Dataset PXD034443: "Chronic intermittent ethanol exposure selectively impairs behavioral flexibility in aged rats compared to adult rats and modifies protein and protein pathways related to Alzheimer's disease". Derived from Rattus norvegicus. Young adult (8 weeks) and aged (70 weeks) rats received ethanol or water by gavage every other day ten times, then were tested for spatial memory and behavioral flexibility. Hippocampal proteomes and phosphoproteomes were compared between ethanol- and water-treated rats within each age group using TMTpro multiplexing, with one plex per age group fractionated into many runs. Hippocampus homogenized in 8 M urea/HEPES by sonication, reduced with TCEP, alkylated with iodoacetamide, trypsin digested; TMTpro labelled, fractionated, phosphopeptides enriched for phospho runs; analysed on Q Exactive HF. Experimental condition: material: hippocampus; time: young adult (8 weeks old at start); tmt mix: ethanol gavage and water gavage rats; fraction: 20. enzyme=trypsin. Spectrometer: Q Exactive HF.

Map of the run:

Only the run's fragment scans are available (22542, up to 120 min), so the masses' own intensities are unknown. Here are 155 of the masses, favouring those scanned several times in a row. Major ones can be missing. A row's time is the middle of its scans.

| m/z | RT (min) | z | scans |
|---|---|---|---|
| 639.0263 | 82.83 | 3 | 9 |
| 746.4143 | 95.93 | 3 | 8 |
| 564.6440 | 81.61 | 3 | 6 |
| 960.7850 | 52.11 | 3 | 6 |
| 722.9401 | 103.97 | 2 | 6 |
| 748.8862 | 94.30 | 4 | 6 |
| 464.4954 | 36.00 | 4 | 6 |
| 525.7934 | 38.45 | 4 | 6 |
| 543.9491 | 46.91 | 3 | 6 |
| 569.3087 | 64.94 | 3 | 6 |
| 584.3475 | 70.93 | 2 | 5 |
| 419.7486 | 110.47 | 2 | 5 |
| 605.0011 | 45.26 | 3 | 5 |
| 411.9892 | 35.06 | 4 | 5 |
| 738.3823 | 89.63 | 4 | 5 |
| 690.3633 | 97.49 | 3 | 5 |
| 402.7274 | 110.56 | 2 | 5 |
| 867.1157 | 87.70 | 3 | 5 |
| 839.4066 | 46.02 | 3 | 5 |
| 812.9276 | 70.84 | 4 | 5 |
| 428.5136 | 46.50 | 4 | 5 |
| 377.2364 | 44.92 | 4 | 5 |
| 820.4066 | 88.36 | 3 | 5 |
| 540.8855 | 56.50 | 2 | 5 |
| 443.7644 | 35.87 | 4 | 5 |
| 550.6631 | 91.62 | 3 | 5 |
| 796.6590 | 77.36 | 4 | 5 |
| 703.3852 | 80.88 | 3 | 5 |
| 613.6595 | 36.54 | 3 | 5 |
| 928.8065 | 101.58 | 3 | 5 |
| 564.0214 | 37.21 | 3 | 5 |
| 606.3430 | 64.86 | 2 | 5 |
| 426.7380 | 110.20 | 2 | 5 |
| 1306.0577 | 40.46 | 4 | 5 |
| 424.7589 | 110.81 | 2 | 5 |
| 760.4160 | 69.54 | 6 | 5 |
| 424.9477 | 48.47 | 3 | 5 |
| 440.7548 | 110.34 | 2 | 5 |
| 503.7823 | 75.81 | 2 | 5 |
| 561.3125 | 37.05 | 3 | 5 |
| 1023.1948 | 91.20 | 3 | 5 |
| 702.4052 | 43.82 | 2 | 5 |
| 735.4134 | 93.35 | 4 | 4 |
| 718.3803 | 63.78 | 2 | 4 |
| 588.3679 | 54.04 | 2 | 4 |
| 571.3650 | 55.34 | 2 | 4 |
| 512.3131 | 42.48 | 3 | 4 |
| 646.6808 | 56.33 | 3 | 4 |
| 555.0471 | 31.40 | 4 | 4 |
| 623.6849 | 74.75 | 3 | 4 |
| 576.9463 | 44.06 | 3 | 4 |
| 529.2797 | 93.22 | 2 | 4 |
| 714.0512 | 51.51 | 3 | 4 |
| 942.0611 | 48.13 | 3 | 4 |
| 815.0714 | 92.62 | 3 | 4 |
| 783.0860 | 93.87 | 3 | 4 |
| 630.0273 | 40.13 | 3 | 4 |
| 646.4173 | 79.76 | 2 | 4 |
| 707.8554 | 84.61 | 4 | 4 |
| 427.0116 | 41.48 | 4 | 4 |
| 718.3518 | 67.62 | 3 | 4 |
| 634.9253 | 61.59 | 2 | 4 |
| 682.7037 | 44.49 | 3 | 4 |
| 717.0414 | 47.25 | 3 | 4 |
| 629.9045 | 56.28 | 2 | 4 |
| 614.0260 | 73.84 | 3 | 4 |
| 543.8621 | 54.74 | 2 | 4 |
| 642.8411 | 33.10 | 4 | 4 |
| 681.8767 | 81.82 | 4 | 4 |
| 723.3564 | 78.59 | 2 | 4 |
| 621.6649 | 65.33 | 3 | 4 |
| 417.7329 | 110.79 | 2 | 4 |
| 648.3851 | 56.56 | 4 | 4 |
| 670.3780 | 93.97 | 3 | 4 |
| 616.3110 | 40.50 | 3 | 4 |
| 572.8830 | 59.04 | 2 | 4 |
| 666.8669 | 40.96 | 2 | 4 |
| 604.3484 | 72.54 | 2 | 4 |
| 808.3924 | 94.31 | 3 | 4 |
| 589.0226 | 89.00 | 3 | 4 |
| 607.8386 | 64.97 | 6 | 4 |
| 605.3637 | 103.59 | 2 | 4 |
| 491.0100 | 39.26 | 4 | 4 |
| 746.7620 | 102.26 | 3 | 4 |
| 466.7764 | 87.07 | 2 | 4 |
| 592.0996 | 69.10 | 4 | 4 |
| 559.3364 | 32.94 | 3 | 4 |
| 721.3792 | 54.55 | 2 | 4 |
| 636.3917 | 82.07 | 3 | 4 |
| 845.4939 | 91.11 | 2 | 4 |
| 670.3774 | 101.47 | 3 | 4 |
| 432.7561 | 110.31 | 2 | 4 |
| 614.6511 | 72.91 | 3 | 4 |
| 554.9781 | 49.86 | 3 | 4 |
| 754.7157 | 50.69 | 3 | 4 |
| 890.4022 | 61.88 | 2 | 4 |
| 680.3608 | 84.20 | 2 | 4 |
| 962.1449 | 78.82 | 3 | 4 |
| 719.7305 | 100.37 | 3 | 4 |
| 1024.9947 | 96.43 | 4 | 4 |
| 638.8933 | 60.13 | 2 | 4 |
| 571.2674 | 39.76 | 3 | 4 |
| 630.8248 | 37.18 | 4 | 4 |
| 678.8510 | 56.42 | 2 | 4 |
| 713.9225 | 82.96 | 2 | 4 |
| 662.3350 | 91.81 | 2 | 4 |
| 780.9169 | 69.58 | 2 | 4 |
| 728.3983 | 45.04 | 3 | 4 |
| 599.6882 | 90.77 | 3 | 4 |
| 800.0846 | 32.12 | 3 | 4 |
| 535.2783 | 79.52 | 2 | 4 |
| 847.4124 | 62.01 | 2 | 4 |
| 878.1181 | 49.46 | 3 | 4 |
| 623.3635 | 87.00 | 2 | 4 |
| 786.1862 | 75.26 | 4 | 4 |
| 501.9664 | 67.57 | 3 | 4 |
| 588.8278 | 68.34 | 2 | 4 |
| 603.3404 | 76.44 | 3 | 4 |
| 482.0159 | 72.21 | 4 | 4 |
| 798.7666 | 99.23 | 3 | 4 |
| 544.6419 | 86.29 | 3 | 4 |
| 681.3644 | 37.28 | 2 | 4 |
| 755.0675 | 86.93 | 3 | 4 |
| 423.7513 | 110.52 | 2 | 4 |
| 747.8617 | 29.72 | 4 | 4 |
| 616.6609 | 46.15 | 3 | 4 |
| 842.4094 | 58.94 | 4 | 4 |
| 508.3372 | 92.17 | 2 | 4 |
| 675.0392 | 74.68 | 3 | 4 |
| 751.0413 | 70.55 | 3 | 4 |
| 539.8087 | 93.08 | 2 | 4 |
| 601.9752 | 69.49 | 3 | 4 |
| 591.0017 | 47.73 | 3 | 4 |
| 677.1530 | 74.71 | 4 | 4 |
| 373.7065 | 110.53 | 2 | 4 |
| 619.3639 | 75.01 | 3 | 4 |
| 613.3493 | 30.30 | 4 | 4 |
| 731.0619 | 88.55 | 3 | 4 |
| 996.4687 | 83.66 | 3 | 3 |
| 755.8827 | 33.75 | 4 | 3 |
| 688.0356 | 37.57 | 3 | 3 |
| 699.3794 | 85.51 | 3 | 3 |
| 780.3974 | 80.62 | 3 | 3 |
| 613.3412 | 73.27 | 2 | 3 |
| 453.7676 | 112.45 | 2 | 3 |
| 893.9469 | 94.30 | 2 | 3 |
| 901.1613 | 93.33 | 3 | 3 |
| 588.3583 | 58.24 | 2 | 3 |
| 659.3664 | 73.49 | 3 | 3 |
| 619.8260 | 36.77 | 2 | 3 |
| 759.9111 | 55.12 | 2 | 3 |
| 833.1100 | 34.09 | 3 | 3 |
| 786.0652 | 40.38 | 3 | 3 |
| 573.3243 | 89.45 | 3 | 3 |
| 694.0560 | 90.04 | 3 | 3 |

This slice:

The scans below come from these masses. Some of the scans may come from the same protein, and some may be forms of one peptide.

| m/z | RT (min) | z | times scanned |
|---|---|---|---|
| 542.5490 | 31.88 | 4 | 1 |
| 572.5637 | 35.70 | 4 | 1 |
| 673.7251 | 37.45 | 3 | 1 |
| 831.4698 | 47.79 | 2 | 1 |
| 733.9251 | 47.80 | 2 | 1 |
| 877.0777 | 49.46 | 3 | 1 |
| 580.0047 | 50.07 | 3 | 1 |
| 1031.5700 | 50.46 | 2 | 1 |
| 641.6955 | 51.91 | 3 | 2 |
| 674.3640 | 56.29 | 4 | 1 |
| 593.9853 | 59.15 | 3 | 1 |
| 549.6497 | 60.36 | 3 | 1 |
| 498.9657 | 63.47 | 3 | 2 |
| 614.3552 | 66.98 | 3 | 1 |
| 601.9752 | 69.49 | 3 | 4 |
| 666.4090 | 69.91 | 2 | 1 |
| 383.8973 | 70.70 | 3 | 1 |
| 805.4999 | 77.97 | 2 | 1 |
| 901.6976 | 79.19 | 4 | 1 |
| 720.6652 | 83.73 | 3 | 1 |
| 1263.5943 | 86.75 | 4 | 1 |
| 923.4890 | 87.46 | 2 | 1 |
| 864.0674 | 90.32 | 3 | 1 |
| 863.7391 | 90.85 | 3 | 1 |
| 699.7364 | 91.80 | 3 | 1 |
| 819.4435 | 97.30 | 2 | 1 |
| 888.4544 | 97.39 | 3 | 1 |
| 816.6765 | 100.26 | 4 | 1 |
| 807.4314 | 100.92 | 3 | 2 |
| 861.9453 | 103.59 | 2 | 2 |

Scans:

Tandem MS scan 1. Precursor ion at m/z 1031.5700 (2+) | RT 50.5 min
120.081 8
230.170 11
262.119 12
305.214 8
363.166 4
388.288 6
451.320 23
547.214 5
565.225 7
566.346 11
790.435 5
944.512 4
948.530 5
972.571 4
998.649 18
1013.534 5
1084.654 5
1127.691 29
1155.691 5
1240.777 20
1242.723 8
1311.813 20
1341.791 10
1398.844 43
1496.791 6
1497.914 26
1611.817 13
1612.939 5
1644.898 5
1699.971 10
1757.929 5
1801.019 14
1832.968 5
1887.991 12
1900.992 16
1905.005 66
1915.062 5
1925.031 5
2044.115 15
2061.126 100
Peak annotations:
y(1) +K[TMTpro] 451.320
y(2) +D 566.346
y(3) +K[TMTpro] 998.649
y(4) +E 1127.691
y(5) +I 1240.777
y(6) +A 1311.813
y(7) +S 1398.844
y(8) +V 1497.914
y(9) +D 1612.939
y(10) +S 1699.971
y(11) +T 1801.019
y(12) +N 1915.062
b(2) +FN 262.119
b(3) +T 363.166
b(5) +SD 565.225
b(11) 1496.791
b(12) +D 1611.817
b(5)-H2O 547.214
Imm-F 120.081
whole tag 305.214
Peptide candidates:
* FNTSDVSAIEK[TMTpro]DK[TMTpro] [almost certain, 99%]
From: Hexokinase-1 (Hk1, P05708)

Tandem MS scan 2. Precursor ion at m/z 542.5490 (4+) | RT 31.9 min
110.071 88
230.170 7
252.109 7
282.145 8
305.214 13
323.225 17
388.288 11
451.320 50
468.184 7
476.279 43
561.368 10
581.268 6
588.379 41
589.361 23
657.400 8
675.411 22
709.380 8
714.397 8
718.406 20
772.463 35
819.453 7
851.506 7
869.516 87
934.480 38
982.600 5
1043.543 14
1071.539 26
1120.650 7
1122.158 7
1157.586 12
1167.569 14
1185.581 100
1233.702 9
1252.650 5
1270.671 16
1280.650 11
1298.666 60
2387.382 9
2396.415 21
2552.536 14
Peak annotations:
y(1) +K[TMTpro] 451.320
y(2) +H 588.379
y(3) +S 675.411
y(4) +P 772.463
y(5) +P 869.516
y(6) +L 982.600
b(2) +[TMTpro]-GN 476.279
b(3) +I 589.361
b(4) +E 718.406
b(5) +T 819.453
b(8) +NHD 1185.581
b(9) +L 1298.666
y(3)-H2O 657.400
y(5)-H2O 851.506
b(8)-H2O 1167.569
b(9)-H2O 1280.650
a(3) 561.368
a(8) 1157.586
a(9) 1270.671
internal-NH 252.109
internal-PPS 282.145
internal-TNHD 468.184
Imm-H 110.071
whole tag 305.214
Peptide candidates:
* [TMTpro]-GNIETNHDLPPSHK[TMTpro] [almost certain, 99%]
From: Isocitrate dehydrogenase [NAD] subunit gamma 1, mitochondrial (Idh3g, P41565)

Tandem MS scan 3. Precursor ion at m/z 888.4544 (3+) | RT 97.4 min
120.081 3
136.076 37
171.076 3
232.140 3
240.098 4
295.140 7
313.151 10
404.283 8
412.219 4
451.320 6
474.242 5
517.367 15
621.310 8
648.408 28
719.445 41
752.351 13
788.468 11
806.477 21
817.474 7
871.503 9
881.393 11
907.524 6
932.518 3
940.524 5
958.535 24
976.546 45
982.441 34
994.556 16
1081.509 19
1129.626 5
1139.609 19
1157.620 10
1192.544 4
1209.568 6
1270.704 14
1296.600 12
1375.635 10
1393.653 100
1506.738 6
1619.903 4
Peak annotations:
y(2) +GR 232.140
y(4) +NQ 474.242
y(5) +F 621.310
y(6) +M 752.351
y(7) +E 881.393
y(8) +T 982.441
y(9) +V 1081.509
y(10) +Q 1209.568
y(11) +S 1296.600
y(12) +P 1393.653
y(13) +L 1506.738
b(1) +[TMTpro]-V 404.283
b(2) +L 517.367
b(3) +M 648.408
b(4) +A 719.445
b(5) +S 806.477
b(6) +T 907.524
b(7) +S 994.556
b(8) +Y 1157.620
b(9) +L 1270.704
y(10)-NH3 1192.544
y(12)-H2O 1375.635
b(5)-H2O 788.468
b(7)-H2O 976.546
b(8)-H2O 1139.609
a(8) 1129.626
internal-PSQ-H2O 295.140
internal-PSQ 313.151
internal-PSQV 412.219
Imm-F 120.081
Imm-Y 136.076
Peptide candidates:
* [TMTpro]-VLMASTSYLPSQVTEMFNQGR [almost certain, 99%]
From: WD repeat domain phosphoinositide-interacting protein 2 (Wipi2, Q6AY57)

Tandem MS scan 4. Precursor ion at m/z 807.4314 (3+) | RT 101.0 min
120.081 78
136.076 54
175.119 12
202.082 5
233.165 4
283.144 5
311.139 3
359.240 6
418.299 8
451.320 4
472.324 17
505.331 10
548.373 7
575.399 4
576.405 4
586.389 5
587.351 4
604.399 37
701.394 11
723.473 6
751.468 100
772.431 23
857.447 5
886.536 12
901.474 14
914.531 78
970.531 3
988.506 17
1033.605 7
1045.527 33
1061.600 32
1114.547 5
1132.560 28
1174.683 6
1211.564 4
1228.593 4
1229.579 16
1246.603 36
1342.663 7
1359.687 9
Peak annotations:
y(1) +R 175.119
y(3) +AL 359.240
y(4) +L 472.324
y(5) +D 587.351
y(6) +N 701.394
y(7) +A 772.431
y(8) +E 901.474
y(9) +S 988.506
y(10) +G 1045.527
y(11) +S 1132.560
y(12) +N 1246.603
y(13) +L 1359.687
b(1) +[TMTpro]-L 418.299
b(2) +S 505.331
b(3) +V 604.399
b(4) +F 751.468
b(5) +Y 914.531
b(6) +F 1061.600
b(7) +L 1174.683
y(11)-H2O 1114.547
y(12)-H2O 1228.593
y(12)-NH3 1229.579
y(13)-NH3 1342.663
b(3)-H2O 586.389
a(3) 576.405
a(4) 723.473
a(5) 886.536
a(6) 1033.605
internal-NS 202.082
internal-FY-CO 283.144
internal-FY 311.139
Imm-F 120.081
Imm-Y 136.076
Peptide candidates:
* [TMTpro]-LSVFYFLNSGSEANDLALR [almost certain, 99%]
From: 5-phosphohydroxy-L-lysine phospho-lyase (Phykpl, A0A8J8XD81)

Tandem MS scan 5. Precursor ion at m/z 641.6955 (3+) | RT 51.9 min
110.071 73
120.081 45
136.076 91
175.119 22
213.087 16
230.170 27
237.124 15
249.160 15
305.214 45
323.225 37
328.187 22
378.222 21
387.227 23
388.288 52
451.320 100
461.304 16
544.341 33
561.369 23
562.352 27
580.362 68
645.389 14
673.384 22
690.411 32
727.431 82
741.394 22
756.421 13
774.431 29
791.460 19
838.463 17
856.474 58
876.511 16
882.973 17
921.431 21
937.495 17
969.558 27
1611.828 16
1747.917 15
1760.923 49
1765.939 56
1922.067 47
Peak annotations:
y(1) +K[TMTpro] 451.320
y(2) +E 580.362
y(3) +F 727.431
y(4) +E 856.474
y(5) +L 969.558
b(2) +QK[TMTpro] 561.369
b(3) +E 690.411
b(4) +T 791.460
y(2)-H2O 562.352
y(4)-H2O 838.463
b(2)-NH3 544.341
b(3)-NH3 673.384
b(4)-NH3 774.431
b(4)-H2O^2 387.227
b(5)-NH3 937.495
Imm-F 120.081
Imm-Y 136.076
whole tag 305.214
Peptide candidates:
* QK[TMTpro]ETYLEFEK[TMTpro] [almost certain, 99%]
From: PH and SEC7 domain-containing protein 1 (Psd, Q9ESQ7)

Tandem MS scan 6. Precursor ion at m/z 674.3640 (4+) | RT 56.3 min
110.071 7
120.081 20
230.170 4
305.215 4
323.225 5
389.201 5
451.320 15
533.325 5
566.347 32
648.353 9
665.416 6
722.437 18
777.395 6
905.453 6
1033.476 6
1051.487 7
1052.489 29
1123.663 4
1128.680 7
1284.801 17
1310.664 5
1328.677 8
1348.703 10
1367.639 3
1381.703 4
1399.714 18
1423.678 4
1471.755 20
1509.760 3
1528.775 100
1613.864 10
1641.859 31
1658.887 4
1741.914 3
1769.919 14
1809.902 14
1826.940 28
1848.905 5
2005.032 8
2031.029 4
Peak annotations:
y(1) +K[TMTpro] 451.320
y(2) +D 566.347
y(3) +V 665.416
y(4) +G 722.437
b(9) 1328.677
b(10) +A 1399.714
b(9)-H2O 1310.664
b(10)-H2O 1381.703
b(12)-H2O 1509.760
Imm-F 120.081
whole tag 305.215
Peptide candidates:
* [TMTpro]-QERPPEEGTAAGLQGFGVDK[TMTpro] [highly likely, 90%]
From: Chemokine-like factor super family 5 (Predicted), isoform CRA_b (Cmtm5, A6KGX8)

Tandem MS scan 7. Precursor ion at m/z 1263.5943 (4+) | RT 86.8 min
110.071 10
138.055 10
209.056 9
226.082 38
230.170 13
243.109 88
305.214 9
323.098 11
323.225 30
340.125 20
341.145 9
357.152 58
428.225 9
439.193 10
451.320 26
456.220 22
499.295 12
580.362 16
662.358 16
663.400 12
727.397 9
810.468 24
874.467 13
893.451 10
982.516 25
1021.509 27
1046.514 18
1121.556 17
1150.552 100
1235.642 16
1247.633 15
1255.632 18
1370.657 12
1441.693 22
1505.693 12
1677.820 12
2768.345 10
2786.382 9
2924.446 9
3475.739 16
Peak annotations:
y(1) +K[TMTpro] 451.320
y(2) +E 580.362
y(3) +M[Oxidation] 727.397
y(4) +F 874.467
y(6) +GD 1046.514
y(10) 1505.693
y(3)-CH4SO 663.400
y(4)-CH4SO 810.468
y(6)-CH4SO 982.516
y(8)-CH4SO 1255.632
y(9)-CH4SO 1370.657
y(10)-CH4SO 1441.693
y(12)-CH4SO 1677.820
Imm-H 110.071
whole tag 305.214
Peptide candidates:
* [TMTpro]-NQNVSMESEIYDTPENIVHGSGTQLFDHVADC[Carbamidomethyl]LGDFM[Oxidation]EK[TMTpro] [about even, 60%]
From: Hexokinase-1 (Hk1, P05708), if the peptide is right

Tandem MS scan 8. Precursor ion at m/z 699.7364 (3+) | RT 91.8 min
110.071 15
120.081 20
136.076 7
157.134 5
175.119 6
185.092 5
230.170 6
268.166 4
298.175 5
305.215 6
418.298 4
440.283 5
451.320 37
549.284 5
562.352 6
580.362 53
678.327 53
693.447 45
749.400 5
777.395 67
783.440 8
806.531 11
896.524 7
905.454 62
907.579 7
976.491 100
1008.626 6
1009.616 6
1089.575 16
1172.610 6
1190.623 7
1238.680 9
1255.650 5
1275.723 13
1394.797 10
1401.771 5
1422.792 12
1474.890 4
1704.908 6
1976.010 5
Peak annotations:
y(1) +K[TMTpro] 451.320
y(2) +E 580.362
y(3) +I 693.447
y(4) +L 806.531
y(5) +T 907.579
y(6) +T 1008.626
b(2) +[TMTpro]-ED 549.284
b(3) +E 678.327
b(4) +V 777.395
b(5) +Q 905.454
b(6) +A 976.491
b(7) +I 1089.575
b(8) +T 1190.623
y(2)-H2O 562.352
b(8)-H2O 1172.610
a(4) 749.400
whole tag 305.215
Peptide candidates:
* [TMTpro]-EDEVQAITTLIEK[TMTpro] [almost certain, 99%]
From: Coiled-coil domain-containing protein 43 (Ccdc43, Q5BK07)

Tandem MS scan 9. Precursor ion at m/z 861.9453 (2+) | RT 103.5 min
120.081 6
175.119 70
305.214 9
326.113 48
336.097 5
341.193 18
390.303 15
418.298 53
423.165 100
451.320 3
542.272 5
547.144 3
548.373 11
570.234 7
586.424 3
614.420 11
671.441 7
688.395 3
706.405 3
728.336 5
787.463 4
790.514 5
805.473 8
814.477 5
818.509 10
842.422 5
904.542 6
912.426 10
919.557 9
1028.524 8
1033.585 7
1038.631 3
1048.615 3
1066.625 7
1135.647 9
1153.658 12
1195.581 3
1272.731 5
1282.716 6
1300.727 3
Peak annotations:
y(1) +R 175.119
y(2) +C[Trioxidation] 326.113
y(3) +P 423.165
y(4) +F 570.234
b(1) +[TMTpro]-L 418.298
b(3) +PV 614.420
b(4) +G 671.441
b(5) +F 818.509
b(6) +T 919.557
b(7) +F 1066.625
b(8) +S 1153.658
b(9) +F 1300.727
b(7)-H2O 1048.615
b(8)-H2O 1135.647
b(9)-H2O 1282.716
a(1) 390.303
a(3) 586.424
a(5) 790.514
a(7) 1038.631
a(9) 1272.731
Imm-F 120.081
whole tag 305.214
Peptide candidates:
* [TMTpro]-LPVGFTFSFPC[Trioxidation]R [highly likely, 90%]
From: Hexokinase-1 (Hk1, P05708)

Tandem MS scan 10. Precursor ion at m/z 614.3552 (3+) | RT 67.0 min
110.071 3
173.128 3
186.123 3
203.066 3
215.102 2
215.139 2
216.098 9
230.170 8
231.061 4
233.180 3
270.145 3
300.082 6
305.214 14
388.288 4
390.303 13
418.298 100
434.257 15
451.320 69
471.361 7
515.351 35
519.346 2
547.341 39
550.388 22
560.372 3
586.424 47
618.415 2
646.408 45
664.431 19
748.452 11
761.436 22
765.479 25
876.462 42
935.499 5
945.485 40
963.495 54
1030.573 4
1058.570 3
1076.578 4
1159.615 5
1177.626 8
Peak annotations:
y(1) +K[TMTpro] 451.320
y(2) +V 550.388
y(3) +N 664.431
y(4) +T 765.479
b(1) +[TMTpro]-E 434.257
b(2) +L 547.341
b(3) +V 646.408
b(4) +D 761.436
b(5) +D 876.462
b(6) +S 963.495
b(7) +I 1076.578
b(8) +T 1177.626
y(4)-NH3 748.452
b(6)-H2O 945.485
b(7)-H2O 1058.570
b(8)-H2O 1159.615
a(2) 519.346
a(3) 618.415
a(6) 935.499
internal-DS 203.066
internal-VD 215.102
internal-IT 215.139
internal-TN 216.098
internal-DD 231.061
whole tag 305.214
Peptide candidates:
* [TMTpro]-ELVDDSITNVK[TMTpro] [almost certain, 99%]
From: Protein-L-isoaspartate(D-aspartate) O-methyltransferase (Pcmt1, P22062)

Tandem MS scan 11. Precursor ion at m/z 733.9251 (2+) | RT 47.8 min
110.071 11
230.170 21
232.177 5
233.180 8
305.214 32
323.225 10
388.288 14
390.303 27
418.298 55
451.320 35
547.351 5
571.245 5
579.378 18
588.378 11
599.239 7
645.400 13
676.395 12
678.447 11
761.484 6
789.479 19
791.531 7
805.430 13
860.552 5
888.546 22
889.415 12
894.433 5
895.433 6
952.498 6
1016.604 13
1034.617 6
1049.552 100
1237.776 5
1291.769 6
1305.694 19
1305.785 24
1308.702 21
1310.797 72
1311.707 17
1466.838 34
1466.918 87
Peak annotations:
y(1) +K[TMTpro] 451.320
y(2) +H 588.378
y(3) +G 645.400
y(4) +C[Carbamidomethyl] 805.430
y(5) +F 952.498
y(6) +P 1049.552
b(1) +[TMTpro]-L 418.298
a(1) 390.303
parent 1466.838
internal-PFC[Carbamidomethyl]GH 599.239
Imm-H 110.071
whole tag 305.214
Peptide candidates:
* [TMTpro]-LPFC[Carbamidomethyl]GHK[TMTpro] [almost certain, 99%]
From: WD repeat domain phosphoinositide-interacting protein 2 (Wipi2, Q6AY57)

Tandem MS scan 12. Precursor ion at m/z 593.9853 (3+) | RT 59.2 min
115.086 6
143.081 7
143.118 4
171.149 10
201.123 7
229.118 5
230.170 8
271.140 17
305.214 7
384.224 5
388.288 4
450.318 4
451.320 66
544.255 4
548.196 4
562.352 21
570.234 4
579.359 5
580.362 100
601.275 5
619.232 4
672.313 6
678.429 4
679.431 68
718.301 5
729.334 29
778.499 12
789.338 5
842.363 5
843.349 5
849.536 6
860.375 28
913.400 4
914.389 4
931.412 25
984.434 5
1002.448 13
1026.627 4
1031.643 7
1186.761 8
Peak annotations:
y(1) +K[TMTpro] 451.320
y(2) +E 580.362
y(3) +V 679.431
y(4) +V 778.499
y(5) +A 849.536
b(2) +AA 143.081
b(3) +Q 271.140
b(4) +L 384.224
b(5) +C[Carbamidomethyl] 544.255
b(6) +G 601.275
b(7) +A 672.313
b(8) +G 729.334
b(9) +M 860.375
b(10) +A 931.412
b(11) +A 1002.448
y(2)-H2O 562.352
b(9)-H2O 842.363
b(9)-NH3 843.349
b(10)-H2O 913.400
b(10)-NH3 914.389
b(11)-H2O 984.434
a(2) 115.086
internal-VE-CO 201.123
internal-VE 229.118
whole tag 305.214
Peptide candidates:
* AAQLC[Carbamidomethyl]GAGMAAVVEK[TMTpro] [almost certain, 99%]
From: Hexokinase-1 (Hk1, P05708)

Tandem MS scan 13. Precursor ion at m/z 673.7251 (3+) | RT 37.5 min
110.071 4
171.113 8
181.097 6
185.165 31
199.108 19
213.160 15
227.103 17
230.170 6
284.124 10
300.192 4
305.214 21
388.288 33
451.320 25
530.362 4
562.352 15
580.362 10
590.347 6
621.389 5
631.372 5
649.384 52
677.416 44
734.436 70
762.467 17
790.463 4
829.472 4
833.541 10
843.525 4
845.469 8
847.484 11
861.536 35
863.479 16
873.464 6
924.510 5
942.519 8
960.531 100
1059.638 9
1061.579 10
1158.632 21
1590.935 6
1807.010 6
Peak annotations:
y(1) +K[TMTpro] 451.320
y(2) +E 580.362
y(3) +P 677.416
y(4) +G 734.436
y(5) +E 863.479
y(6) +P 960.531
y(7) +T 1061.579
y(8) +P 1158.632
y(9) +K[TMTpro] 1590.935
y(11) +SE 1807.010
b(2) +VL 213.160
b(3) +S 300.192
b(5) +EK[TMTpro] 861.536
b(7) +PT 1059.638
y(2)-H2O 562.352
y(5)-H2O 845.469
y(6)-H2O 942.519
b(5)-H2O 843.525
a(2) 185.165
a(5) 833.541
internal-PT-CO 171.113
internal-PT-H2O 181.097
internal-PT 199.108
internal-PE 227.103
internal-PEG 284.124
internal-K[TMTpro]P 530.362
internal-SEK[TMTpro]-H2O 631.372
internal-SEK[TMTpro] 649.384
internal-LSEK[TMTpro] 762.467
whole tag 305.214
Peptide candidates:
* VLSEK[TMTpro]PTPEGPEK[TMTpro] [almost certain, 99%]
From: STE20-like serine/threonine-protein kinase (Slk, O08815)

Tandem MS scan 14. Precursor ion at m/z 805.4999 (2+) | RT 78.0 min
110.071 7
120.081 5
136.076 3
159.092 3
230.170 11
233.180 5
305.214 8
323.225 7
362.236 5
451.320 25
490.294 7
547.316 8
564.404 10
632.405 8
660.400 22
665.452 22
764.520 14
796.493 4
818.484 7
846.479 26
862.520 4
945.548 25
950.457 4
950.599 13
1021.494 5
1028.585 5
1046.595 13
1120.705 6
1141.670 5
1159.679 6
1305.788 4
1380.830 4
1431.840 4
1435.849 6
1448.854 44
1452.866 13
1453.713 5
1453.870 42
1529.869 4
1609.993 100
Peak annotations:
y(1) +K[TMTpro] 451.320
y(2) +L 564.404
y(3) +T 665.452
y(4) +V 764.520
y(5) +W 950.599
y(7) +GL 1120.705
b(1) +[TMTpro]-G 362.236
b(2) +Q 490.294
b(3) +G 547.316
b(4) +L 660.400
b(5) +W 846.479
b(6) +V 945.548
b(7) +T 1046.595
b(8) +L 1159.679
b(7)-H2O 1028.585
b(8)-H2O 1141.670
a(4) 632.405
a(5) 818.484
parent-H2O^2 796.493
parent 1609.993
Imm-W 159.092
whole tag 305.214
Peptide candidates:
* [TMTpro]-GQGLWVTLK[TMTpro] [almost certain, 99%]
From: Dedicator of cyto-kinesis 1 (Dock1, A0ABK0LYE1)

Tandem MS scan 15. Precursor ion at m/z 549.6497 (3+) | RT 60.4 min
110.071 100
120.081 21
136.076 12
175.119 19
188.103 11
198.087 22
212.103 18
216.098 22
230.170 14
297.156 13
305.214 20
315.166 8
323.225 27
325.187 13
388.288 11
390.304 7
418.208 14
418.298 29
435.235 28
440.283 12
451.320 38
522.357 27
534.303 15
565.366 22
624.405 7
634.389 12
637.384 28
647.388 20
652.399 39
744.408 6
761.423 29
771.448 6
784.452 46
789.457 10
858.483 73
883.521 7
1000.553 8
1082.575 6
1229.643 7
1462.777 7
Peak annotations:
y(1) +R 175.119
y(3) +PY 435.235
y(4) +V 534.303
y(5) +I 647.388
y(6) +N 761.423
y(7) +P 858.483
y(9) +SH 1082.575
y(10) +F 1229.643
b(1) +[TMTpro]-L 418.298
b(2) +F 565.366
b(3) +S 652.399
b(4) +H 789.457
b(6) +PN 1000.553
y(3)-NH3 418.208
y(6)-NH3 744.408
b(3)-H2O 634.389
b(4)-H2O 771.448
a(1) 390.304
a(3) 624.405
internal-PN 212.103
internal-PNI 325.187
Imm-H 110.071
Imm-F 120.081
Imm-Y 136.076
whole tag 305.214
Peptide candidates:
* [TMTpro]-LFSHPNIVPYR [almost certain, 99%]
From: STE20-related kinase adapter protein alpha (Strada, Q7TNZ6)

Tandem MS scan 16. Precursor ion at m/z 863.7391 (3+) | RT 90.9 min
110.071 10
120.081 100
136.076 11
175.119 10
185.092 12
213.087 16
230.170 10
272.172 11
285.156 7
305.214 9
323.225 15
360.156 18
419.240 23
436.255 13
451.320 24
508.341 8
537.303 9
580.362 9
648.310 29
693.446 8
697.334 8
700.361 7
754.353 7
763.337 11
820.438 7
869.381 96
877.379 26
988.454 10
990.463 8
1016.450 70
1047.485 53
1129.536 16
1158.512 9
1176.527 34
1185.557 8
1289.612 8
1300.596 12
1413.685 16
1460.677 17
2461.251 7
Peak annotations:
y(1) +R 175.119
y(2) +P 272.172
y(3) +F 419.240
y(6) +GGD 648.310
y(7) +D 763.337
y(8) +N 877.379
y(9) +L 990.463
y(10) +G 1047.485
y(11) +E 1176.527
y(12) +L 1289.612
y(14) +GN 1460.677
b(1) +[TMTpro]-M 436.255
b(2) +T 537.303
b(3) +C[Carbamidomethyl] 697.334
b(4) +G 754.353
b(5) +D 869.381
b(6) +F 1016.450
b(7) +I 1129.536
b(9) +GN 1300.596
b(10) +L 1413.685
y(11)-H2O 1158.512
a(6) 988.454
internal-IGN 285.156
internal-DFP 360.156
Imm-F 120.081
whole tag 305.214
Peptide candidates:
* [TMTpro]-MTC[Carbamidomethyl]GDFIGNLEGLNDGGDFPR [almost certain, 99%]
From: PH and SEC7 domain-containing protein 1 (Psd, Q9ESQ7)

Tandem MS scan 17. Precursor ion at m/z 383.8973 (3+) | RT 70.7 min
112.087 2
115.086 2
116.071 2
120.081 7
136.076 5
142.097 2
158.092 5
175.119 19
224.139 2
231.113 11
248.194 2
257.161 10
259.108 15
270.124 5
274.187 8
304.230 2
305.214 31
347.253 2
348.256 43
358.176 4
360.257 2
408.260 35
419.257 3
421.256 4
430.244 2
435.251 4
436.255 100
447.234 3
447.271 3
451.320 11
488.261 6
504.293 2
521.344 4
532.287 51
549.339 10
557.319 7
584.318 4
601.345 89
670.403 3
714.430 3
Peak annotations:
y(1) +R 175.119
y(2) +V 274.187
y(3) +F 421.256
y(4) +T[Dehydrated] 504.293
y(5) +P 601.345
y(6) +L 714.430
b(1) +[TMTpro]-M 436.255
b(2) +L 549.339
y(1)-NH3 158.092
y(2)-NH3 257.161
y(5)-NH3 584.318
a(1) 408.260
a(2) 521.344
internal-T[Dehydrated]F 231.113
Imm-R-NH3 112.087
Imm-F 120.081
whole tag 305.214
Peptide candidates:
* [TMTpro]-MLPT[Dehydrated]FVR [highly likely, 90%]
From: Hexokinase-1 (Hk1, P05708) (or a close relative)

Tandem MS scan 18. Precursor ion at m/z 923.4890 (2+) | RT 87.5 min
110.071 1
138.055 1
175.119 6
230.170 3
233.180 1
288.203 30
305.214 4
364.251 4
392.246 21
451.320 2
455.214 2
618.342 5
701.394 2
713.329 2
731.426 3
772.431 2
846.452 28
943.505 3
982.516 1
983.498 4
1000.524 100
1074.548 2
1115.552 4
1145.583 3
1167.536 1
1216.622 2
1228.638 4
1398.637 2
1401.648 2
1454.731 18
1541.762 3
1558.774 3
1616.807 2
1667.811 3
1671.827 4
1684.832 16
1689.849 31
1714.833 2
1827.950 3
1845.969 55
Peak annotations:
y(1) +R 175.119
y(2) +I 288.203
y(6) 701.394
y(7) +A 772.431
y(9) +PM 1000.524
y(10) +D 1115.552
y(11) +L 1228.638
y(13) +PE 1454.731
b(1) +[TMTpro]-S 392.246
b(3) +PE 618.342
b(4) +L 731.426
b(5) +D 846.452
b(6) +P 943.505
b(7) +M 1074.548
b(8) +A 1145.583
b(9) +A 1216.622
b(12) +LND 1558.774
y(9)-H2O 982.516
y(9)-NH3 983.498
a(1) 364.251
parent 1845.969
internal-PELD 455.214
whole tag 305.214
Peptide candidates:
* [TMTpro]-SPELDPMAALNDIR [almost certain, 99%]
From: N-chimaerin (Chn1, P30337)

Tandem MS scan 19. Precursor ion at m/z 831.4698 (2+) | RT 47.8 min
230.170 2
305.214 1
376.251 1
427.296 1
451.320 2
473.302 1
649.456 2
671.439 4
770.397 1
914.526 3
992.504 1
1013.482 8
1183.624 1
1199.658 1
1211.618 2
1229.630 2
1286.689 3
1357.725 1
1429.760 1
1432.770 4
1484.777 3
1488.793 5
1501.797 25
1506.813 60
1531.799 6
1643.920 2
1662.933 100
Peak annotations:
y(1) +K[TMTpro] 451.320
y(3) +VV 649.456
y(6) +GAD[Cation:Na] 914.526
y(9) +GVE 1199.658
y(10) +S 1286.689
b(1) +[TMTpro]-A 376.251
b(8) 1013.482
b(10) +VV 1211.618
a(10) 1183.624
whole tag 305.214
Peptide candidates:
* [TMTpro]-ASGVEGADVVK[TMTpro] plus a sodium ion in place of a proton (+21.982 Da), site not determined [about even, 40%]
From: Hexokinase-1 (Hk1, P05708), if the peptide is right

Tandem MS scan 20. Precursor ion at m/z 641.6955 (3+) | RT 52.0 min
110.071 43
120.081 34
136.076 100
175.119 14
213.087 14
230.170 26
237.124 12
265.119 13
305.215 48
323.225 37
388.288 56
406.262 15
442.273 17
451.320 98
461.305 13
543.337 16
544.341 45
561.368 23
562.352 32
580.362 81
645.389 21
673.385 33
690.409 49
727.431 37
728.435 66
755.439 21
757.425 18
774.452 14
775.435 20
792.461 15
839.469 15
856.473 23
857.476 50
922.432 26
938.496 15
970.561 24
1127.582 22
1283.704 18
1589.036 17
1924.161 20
Same precursor as scan 5 and at about the same time. The peaks in common include that scan's b(2), b(3), y(1), y(2), y(3) and y(4).
Peak annotations:
y(1) +K[TMTpro] 451.320
y(2) +E 580.362
y(3) +F 727.431
y(4) +E 856.473
b(2) +QK[TMTpro] 561.368
b(3) +E 690.409
y(2)-H2O 562.352
b(2)-NH3 544.341
b(3)-NH3 673.385
internal-TY-CO 237.124
internal-TY 265.119
Imm-F 120.081
Imm-Y 136.076
whole tag 305.215
Peptide candidates:
* QK[TMTpro]ETYLEFEK[TMTpro] [almost certain, 99%]
From: PH and SEC7 domain-containing protein 1 (Psd, Q9ESQ7)

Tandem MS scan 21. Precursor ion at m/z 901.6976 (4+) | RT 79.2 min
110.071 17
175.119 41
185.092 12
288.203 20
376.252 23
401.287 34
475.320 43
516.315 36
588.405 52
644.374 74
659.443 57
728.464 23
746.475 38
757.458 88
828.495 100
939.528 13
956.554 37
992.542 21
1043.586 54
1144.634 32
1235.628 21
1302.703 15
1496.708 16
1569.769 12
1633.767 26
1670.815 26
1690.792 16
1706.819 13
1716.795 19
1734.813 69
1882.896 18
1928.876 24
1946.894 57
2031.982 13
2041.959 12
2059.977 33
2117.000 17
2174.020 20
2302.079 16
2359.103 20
Peak annotations:
y(1) +R 175.119
y(2) +I 288.203
y(3) +I 401.287
y(4) +D 516.315
y(5) +Q 644.374
y(6) +I 757.458
y(7) +A 828.495
y(8) +Q 956.554
y(9) +S 1043.586
y(10) +T 1144.634
y(12) +GT 1302.703
b(1) +[TMTpro]-A 376.252
b(2) +V 475.320
b(3) +L 588.405
b(4) +A 659.443
b(5) +S 746.475
b(7) +MD 992.542
b(9) +NE 1235.628
b(11) +NM[Oxidation] 1496.708
b(12) +H 1633.767
b(13) +T 1734.813
b(15) +PD 1946.894
b(16) +I 2059.977
b(17) +G 2117.000
b(18) +G 2174.020
b(19) +Q 2302.079
b(20) +G 2359.103
y(8)-NH3 939.528
b(5)-H2O 728.464
b(12)-CH4SO 1569.769
b(13)-CH4SO 1670.815
b(13)-H2O 1716.795
b(15)-CH4SO 1882.896
b(15)-H2O 1928.876
b(16)-H2O 2041.959
b(30)-NH3^2 1706.819
a(16) 2031.982
Imm-H 110.071
Peptide candidates:
* [TMTpro]-AVLASMDNENM[Oxidation]HTPDIGGQGTTSQAIQDIIR [almost certain, 99%]
From: Isocitrate dehydrogenase [NAD] subunit gamma 1, mitochondrial (Idh3g, P41565)

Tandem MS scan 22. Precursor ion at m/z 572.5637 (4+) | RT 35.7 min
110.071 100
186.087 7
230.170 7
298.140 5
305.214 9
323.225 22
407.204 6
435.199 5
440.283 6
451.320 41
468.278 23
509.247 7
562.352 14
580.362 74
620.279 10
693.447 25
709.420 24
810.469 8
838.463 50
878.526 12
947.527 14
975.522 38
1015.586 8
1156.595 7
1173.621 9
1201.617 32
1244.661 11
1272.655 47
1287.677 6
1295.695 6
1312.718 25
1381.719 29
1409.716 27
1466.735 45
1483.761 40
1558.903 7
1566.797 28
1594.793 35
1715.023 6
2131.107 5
Peak annotations:
y(1) +K[TMTpro] 451.320
y(2) +E 580.362
y(3) +I 693.447
y(5) +GQ 878.526
y(6) +H 1015.586
y(9) +PEA 1312.718
b(1) +[TMTpro]-Y 468.278
b(3) +LQ 709.420
b(4) +E 838.463
b(5) +H 975.522
b(7) +PE 1201.617
b(8) +A 1272.655
b(9) +H 1409.716
b(10) +G 1466.735
b(11) +Q 1594.793
y(2)-H2O 562.352
y(9)-NH3 1295.695
a(1) 440.283
a(4) 810.469
a(5) 947.527
a(7) 1173.621
a(8) 1244.661
a(9) 1381.719
a(11) 1566.797
internal-GQ 186.087
internal-PEA 298.140
internal-HPEA 435.199
internal-PEAHGQ 620.279
Imm-H 110.071
whole tag 305.214
Peptide candidates:
* [TMTpro]-YLQEHPEAHGQIEK[TMTpro] [almost certain, 99%]
From: Dedicator of cyto-kinesis 1 (Dock1, A0ABK0LYE1)

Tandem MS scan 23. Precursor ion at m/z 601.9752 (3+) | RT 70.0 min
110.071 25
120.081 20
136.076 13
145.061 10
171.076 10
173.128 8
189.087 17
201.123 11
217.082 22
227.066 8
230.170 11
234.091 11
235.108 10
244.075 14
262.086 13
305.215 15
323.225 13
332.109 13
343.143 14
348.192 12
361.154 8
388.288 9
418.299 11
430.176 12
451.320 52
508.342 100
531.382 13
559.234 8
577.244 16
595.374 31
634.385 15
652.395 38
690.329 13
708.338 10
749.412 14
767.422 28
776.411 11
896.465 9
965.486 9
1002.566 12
Peak annotations:
y(1) +K[TMTpro] 451.320
y(2) +G 508.342
y(3) +S 595.374
y(4) +G 652.395
y(5) +D 767.422
y(6) +E 896.465
b(2) +C[Carbamidomethyl]T 262.086
b(3) +V 361.154
b(6) +SFL 708.338
y(4)-H2O 634.385
y(5)-H2O 749.412
y(7)-H2O 965.486
b(2)-H2O 244.075
b(3)-H2O 343.143
b(4)-H2O 430.176
b(5)-H2O 577.244
b(6)-H2O 690.329
a(2) 234.091
internal-GS 145.061
internal-TV-CO 173.128
internal-SE-CO 189.087
internal-TV 201.123
internal-SE 217.082
internal-SF 235.108
internal-SED 332.109
internal-SFL 348.192
Imm-F 120.081
whole tag 305.215
Peptide candidates:
* C[Carbamidomethyl]TVSFLLSEDGSGK[TMTpro] [almost certain, 99%]
From: Hexokinase-1 (Hk1, P05708)

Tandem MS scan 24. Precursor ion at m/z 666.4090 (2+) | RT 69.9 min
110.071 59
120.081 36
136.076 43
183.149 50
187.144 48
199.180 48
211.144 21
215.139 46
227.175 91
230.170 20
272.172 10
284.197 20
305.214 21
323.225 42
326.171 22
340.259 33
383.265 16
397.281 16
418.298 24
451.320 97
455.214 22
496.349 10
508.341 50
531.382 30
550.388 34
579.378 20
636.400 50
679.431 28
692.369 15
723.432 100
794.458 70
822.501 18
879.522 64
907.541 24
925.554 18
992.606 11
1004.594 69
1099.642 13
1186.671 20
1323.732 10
Peak annotations:
y(1) +K[TMTpro] 451.320
y(2) +V 550.388
y(3) +E 679.431
y(4) +D 794.458
y(5) +L 907.541
y(6) +P 1004.594
b(2) +TL 215.139
a(2) 187.144
internal-PLD 326.171
internal-PLDE 455.214
whole tag 305.214
Peptide candidates:
* TLIPLDEVK[TMTpro] [almost certain, 99%]
From: Importin 4 (Predicted), isoform CRA_b (Ipo4, A6KH24)

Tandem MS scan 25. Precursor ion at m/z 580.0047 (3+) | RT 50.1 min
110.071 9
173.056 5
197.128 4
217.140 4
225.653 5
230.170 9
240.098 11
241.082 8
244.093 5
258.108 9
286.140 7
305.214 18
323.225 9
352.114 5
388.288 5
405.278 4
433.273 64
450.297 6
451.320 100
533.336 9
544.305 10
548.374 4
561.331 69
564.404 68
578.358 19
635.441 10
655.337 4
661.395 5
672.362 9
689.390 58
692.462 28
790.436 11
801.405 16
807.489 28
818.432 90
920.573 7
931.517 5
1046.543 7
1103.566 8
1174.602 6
Peak annotations:
y(1) +K[TMTpro] 451.320
y(2) +L 564.404
y(3) +A 635.441
y(4) +G 692.462
y(5) +D 807.489
y(6) +L 920.573
b(1) +[TMTpro]-Q 433.273
b(2) +Q 561.331
b(3) +Q 689.390
b(4) +E 818.432
b(5) +L 931.517
b(6) +D 1046.543
b(7) +G 1103.566
b(8) +A 1174.602
b(2)-NH3 544.305
b(3)-NH3 672.362
b(4)-NH3 801.405
a(1) 405.278
a(2) 533.336
a(3) 661.395
a(4) 790.436
internal-DG 173.056
internal-QE-H2O 240.098
internal-DGA 244.093
internal-QE 258.108
internal-LDG 286.140
whole tag 305.214
Peptide candidates:
* [TMTpro]-QQQELDGALK[TMTpro] [almost certain, 99%]
From: STE20-like serine/threonine-protein kinase (Slk, O08815)

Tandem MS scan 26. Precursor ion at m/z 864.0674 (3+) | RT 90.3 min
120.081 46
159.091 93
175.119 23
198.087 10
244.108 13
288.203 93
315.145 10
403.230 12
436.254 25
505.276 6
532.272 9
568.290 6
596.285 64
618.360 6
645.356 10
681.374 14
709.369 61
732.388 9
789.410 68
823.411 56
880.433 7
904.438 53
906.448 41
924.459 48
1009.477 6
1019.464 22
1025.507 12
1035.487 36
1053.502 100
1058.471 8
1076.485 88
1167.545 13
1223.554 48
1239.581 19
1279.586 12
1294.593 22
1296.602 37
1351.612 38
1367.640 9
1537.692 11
Peak annotations:
y(1) +R 175.119
y(2) +I 288.203
y(3) +D 403.230
y(4) +E 532.272
y(5) +L 645.356
y(6) +S 732.388
y(7) +G 789.410
y(8) +D 904.438
y(9) +D 1019.464
y(10) +G 1076.485
y(11) +F 1223.554
y(12) +A 1294.593
y(13) +G 1351.612
y(14) +W 1537.692
b(1) +[TMTpro]-M 436.254
b(2) +C[Carbamidomethyl] 596.285
b(3) +I 709.369
b(4) +N 823.411
b(5) +T 924.459
b(6) +E 1053.502
b(7) +W 1239.581
b(8) +G 1296.602
b(9) +A 1367.640
y(10)-H2O 1058.471
b(5)-H2O 906.448
b(6)-H2O 1035.487
b(8)-NH3 1279.586
a(2) 568.290
a(3) 681.374
a(6) 1025.507
internal-WG 244.108
internal-WGA 315.145
Imm-F 120.081
Imm-W 159.091
Peptide candidates:
* [TMTpro]-MC[Carbamidomethyl]INTEWGAFGDDGSLEDIR [almost certain, 99%]
From: Hexokinase-1 (Hk1, P05708)

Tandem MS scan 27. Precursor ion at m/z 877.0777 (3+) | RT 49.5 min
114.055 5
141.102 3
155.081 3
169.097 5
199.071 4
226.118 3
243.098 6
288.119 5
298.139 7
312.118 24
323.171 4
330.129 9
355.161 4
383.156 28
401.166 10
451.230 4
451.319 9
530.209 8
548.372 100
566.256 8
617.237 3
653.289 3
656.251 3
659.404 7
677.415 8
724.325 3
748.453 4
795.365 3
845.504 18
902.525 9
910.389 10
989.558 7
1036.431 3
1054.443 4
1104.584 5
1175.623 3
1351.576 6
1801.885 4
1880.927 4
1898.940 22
Peak annotations:
y(1) +K[TMTpro] 451.319
y(2) +P 548.372
y(3) +E 677.415
y(4) +A 748.453
y(5) +P 845.504
y(6) +G 902.525
y(7) +S 989.558
y(8) +D 1104.584
y(9) +A 1175.623
y(16) 1801.885
y(17) +P 1898.940
b(1) +[Acetyl]-A 114.055
b(2) +E 243.098
b(3) +S 330.129
b(4) +A 401.166
b(5) +E 530.209
b(6) +S 617.237
y(3)-H2O 659.404
y(17)-H2O 1880.927
b(3)-H2O 312.118
b(4)-H2O 383.156
b(7)-H2O 656.251
internal-PA-CO 141.102
internal-GP 155.081
internal-PA 169.097
internal-PGA 226.118
internal-ESA 288.119
internal-PAE 298.139
internal-PPGA 323.171
internal-GPAE 355.161
internal-PPGAQ 451.230
internal-PPGAQD 566.256
Peptide candidates:
* [Acetyl]-AESAESGGPPGAQDSAADSGPAEPK[TMTpro] [almost certain, 99%]
From: Ubiquilin-1 (Ubqln1, Q9JJP9)

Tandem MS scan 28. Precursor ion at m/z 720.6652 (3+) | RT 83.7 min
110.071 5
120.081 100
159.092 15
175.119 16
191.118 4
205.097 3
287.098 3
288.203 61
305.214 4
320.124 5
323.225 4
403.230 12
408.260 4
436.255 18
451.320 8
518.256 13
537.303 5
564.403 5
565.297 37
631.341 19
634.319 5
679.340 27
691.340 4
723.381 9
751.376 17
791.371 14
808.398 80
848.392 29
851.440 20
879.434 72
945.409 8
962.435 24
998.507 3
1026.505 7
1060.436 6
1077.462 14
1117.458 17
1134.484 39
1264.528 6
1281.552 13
Peak annotations:
y(1) +R 175.119
y(2) +I 288.203
y(3) +D 403.230
y(4) +D 518.256
y(5) +L 631.341
y(6) +C[Carbamidomethyl] 791.371
y(7) +G 848.392
y(8) +N 962.435
y(9) +D 1077.462
y(10) +G 1134.484
y(11) +F 1281.552
b(1) +[TMTpro]-M 436.255
b(2) +E 565.297
b(3) +W 751.376
b(4) +G 808.398
b(5) +A 879.434
b(6) +F 1026.505
y(8)-NH3 945.409
y(9)-NH3 1060.436
y(10)-NH3 1117.458
y(11)-NH3 1264.528
a(1) 408.260
a(2) 537.303
a(3) 723.381
a(5) 851.440
a(6) 998.507
internal-FG 205.097
internal-GDN 287.098
internal-FGD 320.124
Imm-F 120.081
Imm-W 159.092
whole tag 305.214
Peptide candidates:
* [TMTpro]-MEWGAFGDNGC[Carbamidomethyl]LDDIR [more likely than not, 80%]
* [TMTpro]-MEWGAFGDNGC[Carbamidomethyl]LDDLR [less likely, 20%]
Mass alone cannot separate the I and L versions.
From: Hexokinase-1 (Hk1, P05708) (or a close relative)

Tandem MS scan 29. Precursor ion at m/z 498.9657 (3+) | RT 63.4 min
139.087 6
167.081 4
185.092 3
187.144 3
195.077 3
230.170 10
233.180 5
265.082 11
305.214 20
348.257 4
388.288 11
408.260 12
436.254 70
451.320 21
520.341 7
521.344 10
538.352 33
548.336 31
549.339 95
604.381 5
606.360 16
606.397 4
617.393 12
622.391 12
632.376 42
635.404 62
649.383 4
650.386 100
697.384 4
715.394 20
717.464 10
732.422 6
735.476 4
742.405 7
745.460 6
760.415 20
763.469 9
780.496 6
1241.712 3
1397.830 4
Peak annotations:
y(1) +K[TMTpro] 451.320
y(3) +NG 622.391
y(4) +L 735.476
b(3) +[TMTpro]-AQQ 632.376
y(4)-H2O 717.464
a(1) 348.257
a(3) 604.381
Peptide candidates:
* [TMTpro]-AQQQLNGK[TMTpro] [about even, 40%]
From: STE20-like serine/threonine-protein kinase (Slk, O08815), if the peptide is right

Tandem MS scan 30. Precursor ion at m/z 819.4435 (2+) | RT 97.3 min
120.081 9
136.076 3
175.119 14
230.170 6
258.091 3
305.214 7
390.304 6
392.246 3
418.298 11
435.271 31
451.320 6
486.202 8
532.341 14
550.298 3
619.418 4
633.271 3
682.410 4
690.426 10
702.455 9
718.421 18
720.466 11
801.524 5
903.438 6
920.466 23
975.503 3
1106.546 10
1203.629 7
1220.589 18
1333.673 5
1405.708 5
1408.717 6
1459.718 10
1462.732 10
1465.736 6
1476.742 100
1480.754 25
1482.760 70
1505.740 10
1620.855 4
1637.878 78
Peak annotations:
y(1) +R 175.119
y(3) +FL 435.271
y(4) +D 550.298
y(7) +PC[Carbamidomethyl]L 920.466
y(8) +W 1106.546
y(9) +N 1220.589
b(1) +[TMTpro]-L 418.298
b(2) +N 532.341
b(3) +W 718.421
b(5) +PC[Carbamidomethyl] 975.503
y(7)-NH3 903.438
a(1) 390.304
a(3) 690.426
parent 1637.878
internal-PC[Carbamidomethyl]LD 486.202
internal-PC[Carbamidomethyl]LDF 633.271
Imm-F 120.081
whole tag 305.214
Peptide candidates:
* [TMTpro]-LNWPC[Carbamidomethyl]LDFLR [almost certain, 99%]
From: Chemokine-like factor super family 5 (Predicted), isoform CRA_b (Cmtm5, A6KGX8)

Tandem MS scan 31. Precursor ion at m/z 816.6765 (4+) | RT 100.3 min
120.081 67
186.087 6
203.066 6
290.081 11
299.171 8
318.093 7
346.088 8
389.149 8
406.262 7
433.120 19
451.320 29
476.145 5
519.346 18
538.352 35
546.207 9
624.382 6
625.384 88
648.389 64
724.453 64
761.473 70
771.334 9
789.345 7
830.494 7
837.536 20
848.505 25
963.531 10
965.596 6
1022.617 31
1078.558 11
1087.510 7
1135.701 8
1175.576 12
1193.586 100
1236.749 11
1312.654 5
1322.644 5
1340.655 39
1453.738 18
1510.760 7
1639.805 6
Peak annotations:
y(1) +K[TMTpro] 451.320
y(2) +S 538.352
y(3) +S 625.384
y(4) +V 724.453
y(5) +I 837.536
y(6) +Q 965.596
y(7) +G 1022.617
y(8) +L 1135.701
y(9) +T 1236.749
b(1) +[TMTpro]-T 406.262
b(2) +I 519.346
b(3) +E 648.389
b(4) +L 761.473
b(5) +S 848.505
b(6) +D 963.531
b(7) +D 1078.558
b(8) +D 1193.586
b(9) +F 1340.655
b(10) +L 1453.738
b(11) +G 1510.760
b(12) +E 1639.805
b(5)-H2O 830.494
b(8)-H2O 1175.576
b(9)-H2O 1322.644
a(9) 1312.654
internal-GQ 186.087
internal-SD 203.066
internal-EC[Carbamidomethyl] 290.081
internal-LGQ 299.171
internal-SDD 318.093
internal-DDD 346.088
internal-C[Carbamidomethyl]EV 389.149
internal-SDDD 433.120
internal-GEC[Carbamidomethyl]E 476.145
Imm-F 120.081
Peptide candidates:
* [TMTpro]-TIELSDDDFLGEC[Carbamidomethyl]EVTLGQIVSSK[TMTpro] [almost certain, 99%]
From: Copine 3 (Cpne3, D3ZLA3)

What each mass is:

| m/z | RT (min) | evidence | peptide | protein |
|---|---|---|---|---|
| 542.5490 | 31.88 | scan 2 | [TMTpro]-GNIETNHDLPPSHK[TMTpro] | Idh3g |
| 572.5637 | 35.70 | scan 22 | [TMTpro]-YLQEHPEAHGQIEK[TMTpro] | Dock1 |
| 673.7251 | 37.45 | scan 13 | VLSEK[TMTpro]PTPEGPEK[TMTpro] | Slk |
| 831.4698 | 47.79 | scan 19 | [TMTpro]-ASGVEGADVVK[TMTpro] with a sodium ion in place of a proton (+21.982 Da) (unlocalised) (only a guess) | Hk1, if the peptide is right |
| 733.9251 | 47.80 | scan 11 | [TMTpro]-LPFC[Carbamidomethyl]GHK[TMTpro] | Wipi2 |
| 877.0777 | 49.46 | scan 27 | [Acetyl]-AESAESGGPPGAQDSAADSGPAEPK[TMTpro] | Ubqln1 |
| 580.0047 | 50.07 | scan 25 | [TMTpro]-QQQELDGALK[TMTpro] | Slk |
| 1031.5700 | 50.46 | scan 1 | FNTSDVSAIEK[TMTpro]DK[TMTpro] | Hk1 |
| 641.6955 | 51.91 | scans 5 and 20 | QK[TMTpro]ETYLEFEK[TMTpro] | Psd |
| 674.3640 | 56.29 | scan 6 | [TMTpro]-QERPPEEGTAAGLQGFGVDK[TMTpro] | Cmtm5 |
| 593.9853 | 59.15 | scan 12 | AAQLC[Carbamidomethyl]GAGMAAVVEK[TMTpro] | Hk1 |
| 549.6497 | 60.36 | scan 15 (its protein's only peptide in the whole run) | [TMTpro]-LFSHPNIVPYR | Strada (rests on one peptide) |
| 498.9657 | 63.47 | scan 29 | [TMTpro]-AQQQLNGK[TMTpro] (only a guess) | Slk, if the peptide is right |
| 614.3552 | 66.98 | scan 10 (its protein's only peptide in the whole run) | [TMTpro]-ELVDDSITNVK[TMTpro] | Pcmt1 (rests on one peptide) |
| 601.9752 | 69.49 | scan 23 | C[Carbamidomethyl]TVSFLLSEDGSGK[TMTpro] | Hk1 |
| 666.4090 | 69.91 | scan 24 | TLIPLDEVK[TMTpro] | Ipo4 |
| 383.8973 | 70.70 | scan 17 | [TMTpro]-MLPT[Dehydrated]FVR | Hk1 (or a close relative) |
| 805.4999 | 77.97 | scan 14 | [TMTpro]-GQGLWVTLK[TMTpro] | Dock1 |
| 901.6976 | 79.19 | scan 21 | [TMTpro]-AVLASMDNENM[Oxidation]HTPDIGGQGTTSQAIQDIIR | Idh3g |
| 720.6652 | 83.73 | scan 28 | [TMTpro]-MEWGAFGDNGC[Carbamidomethyl]LDDIR (I or L uncertain) | Hk1 (or a close relative) |
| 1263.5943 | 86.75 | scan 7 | [TMTpro]-NQNVSMESEIYDTPENIVHGSGTQLFDHVADC[Carbamidomethyl]LGDFM[Oxidation]EK[TMTpro] (uncertain) | Hk1, if the peptide is right |
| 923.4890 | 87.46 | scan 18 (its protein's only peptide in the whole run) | [TMTpro]-SPELDPMAALNDIR | Chn1 (rests on one peptide) |
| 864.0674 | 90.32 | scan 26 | [TMTpro]-MC[Carbamidomethyl]INTEWGAFGDDGSLEDIR | Hk1 |
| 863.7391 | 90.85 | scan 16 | [TMTpro]-MTC[Carbamidomethyl]GDFIGNLEGLNDGGDFPR | Psd |
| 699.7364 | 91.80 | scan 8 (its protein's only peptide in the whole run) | [TMTpro]-EDEVQAITTLIEK[TMTpro] | Ccdc43 (rests on one peptide) |
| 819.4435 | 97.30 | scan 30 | [TMTpro]-LNWPC[Carbamidomethyl]LDFLR | Cmtm5 |
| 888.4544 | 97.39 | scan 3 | [TMTpro]-VLMASTSYLPSQVTEMFNQGR | Wipi2 |
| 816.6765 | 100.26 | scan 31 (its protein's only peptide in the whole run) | [TMTpro]-TIELSDDDFLGEC[Carbamidomethyl]EVTLGQIVSSK[TMTpro] | Cpne3 (rests on one peptide) |
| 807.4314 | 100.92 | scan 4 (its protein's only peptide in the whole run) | [TMTpro]-LSVFYFLNSGSEANDLALR | Phykpl (rests on one peptide) |
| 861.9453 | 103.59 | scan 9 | [TMTpro]-LPVGFTFSFPC[Trioxidation]R | Hk1 |

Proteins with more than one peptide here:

- Scans 1, 9, 12, 17, 23, 26 and 28: 7 peptides of Hexokinase-1 (Hk1, P05708). These scans cover residues 63-69, 148-159, 255-274, 334-346, 707-722, 830-844 and 886-899 of its 918 residues. 2 of the peptides could also come from a close relative. Scans 7 and 19 may belong here too.
- Scans 2 and 21: 2 peptides of Isocitrate dehydrogenase [NAD] subunit gamma 1, mitochondrial (Idh3g, P41565). These scans cover residues 116-129 and 351-381 of its 393 residues.
- Scans 3 and 11: 2 peptides of WD repeat domain phosphoinositide-interacting protein 2 (Wipi2, Q6AY57). These scans cover residues 280-300 and 307-313 of its 445 residues.
- Scans 5, 16 and 20: 2 peptides of PH and SEC7 domain-containing protein 1 (Psd, Q9ESQ7). These scans cover residues 298-318 and 565-574 of its 649 residues.
- Scans 6 and 30: 2 peptides of Chemokine-like factor super family 5 (Predicted), isoform CRA_b (Cmtm5, A6KGX8). These scans cover residues 8-27 and 88-97 of its 156 residues.
- Scans 13 and 25: 2 peptides of STE20-like serine/threonine-protein kinase (Slk, O08815). These scans cover residues 380-392 and 935-944 of its 1206 residues. Scan 29 may belong here too.
- Scans 14 and 22: 2 peptides of Dedicator of cyto-kinesis 1 (Dock1, A0ABK0LYE1). These scans cover residues 399-407 and 1571-1584 of its 1885 residues.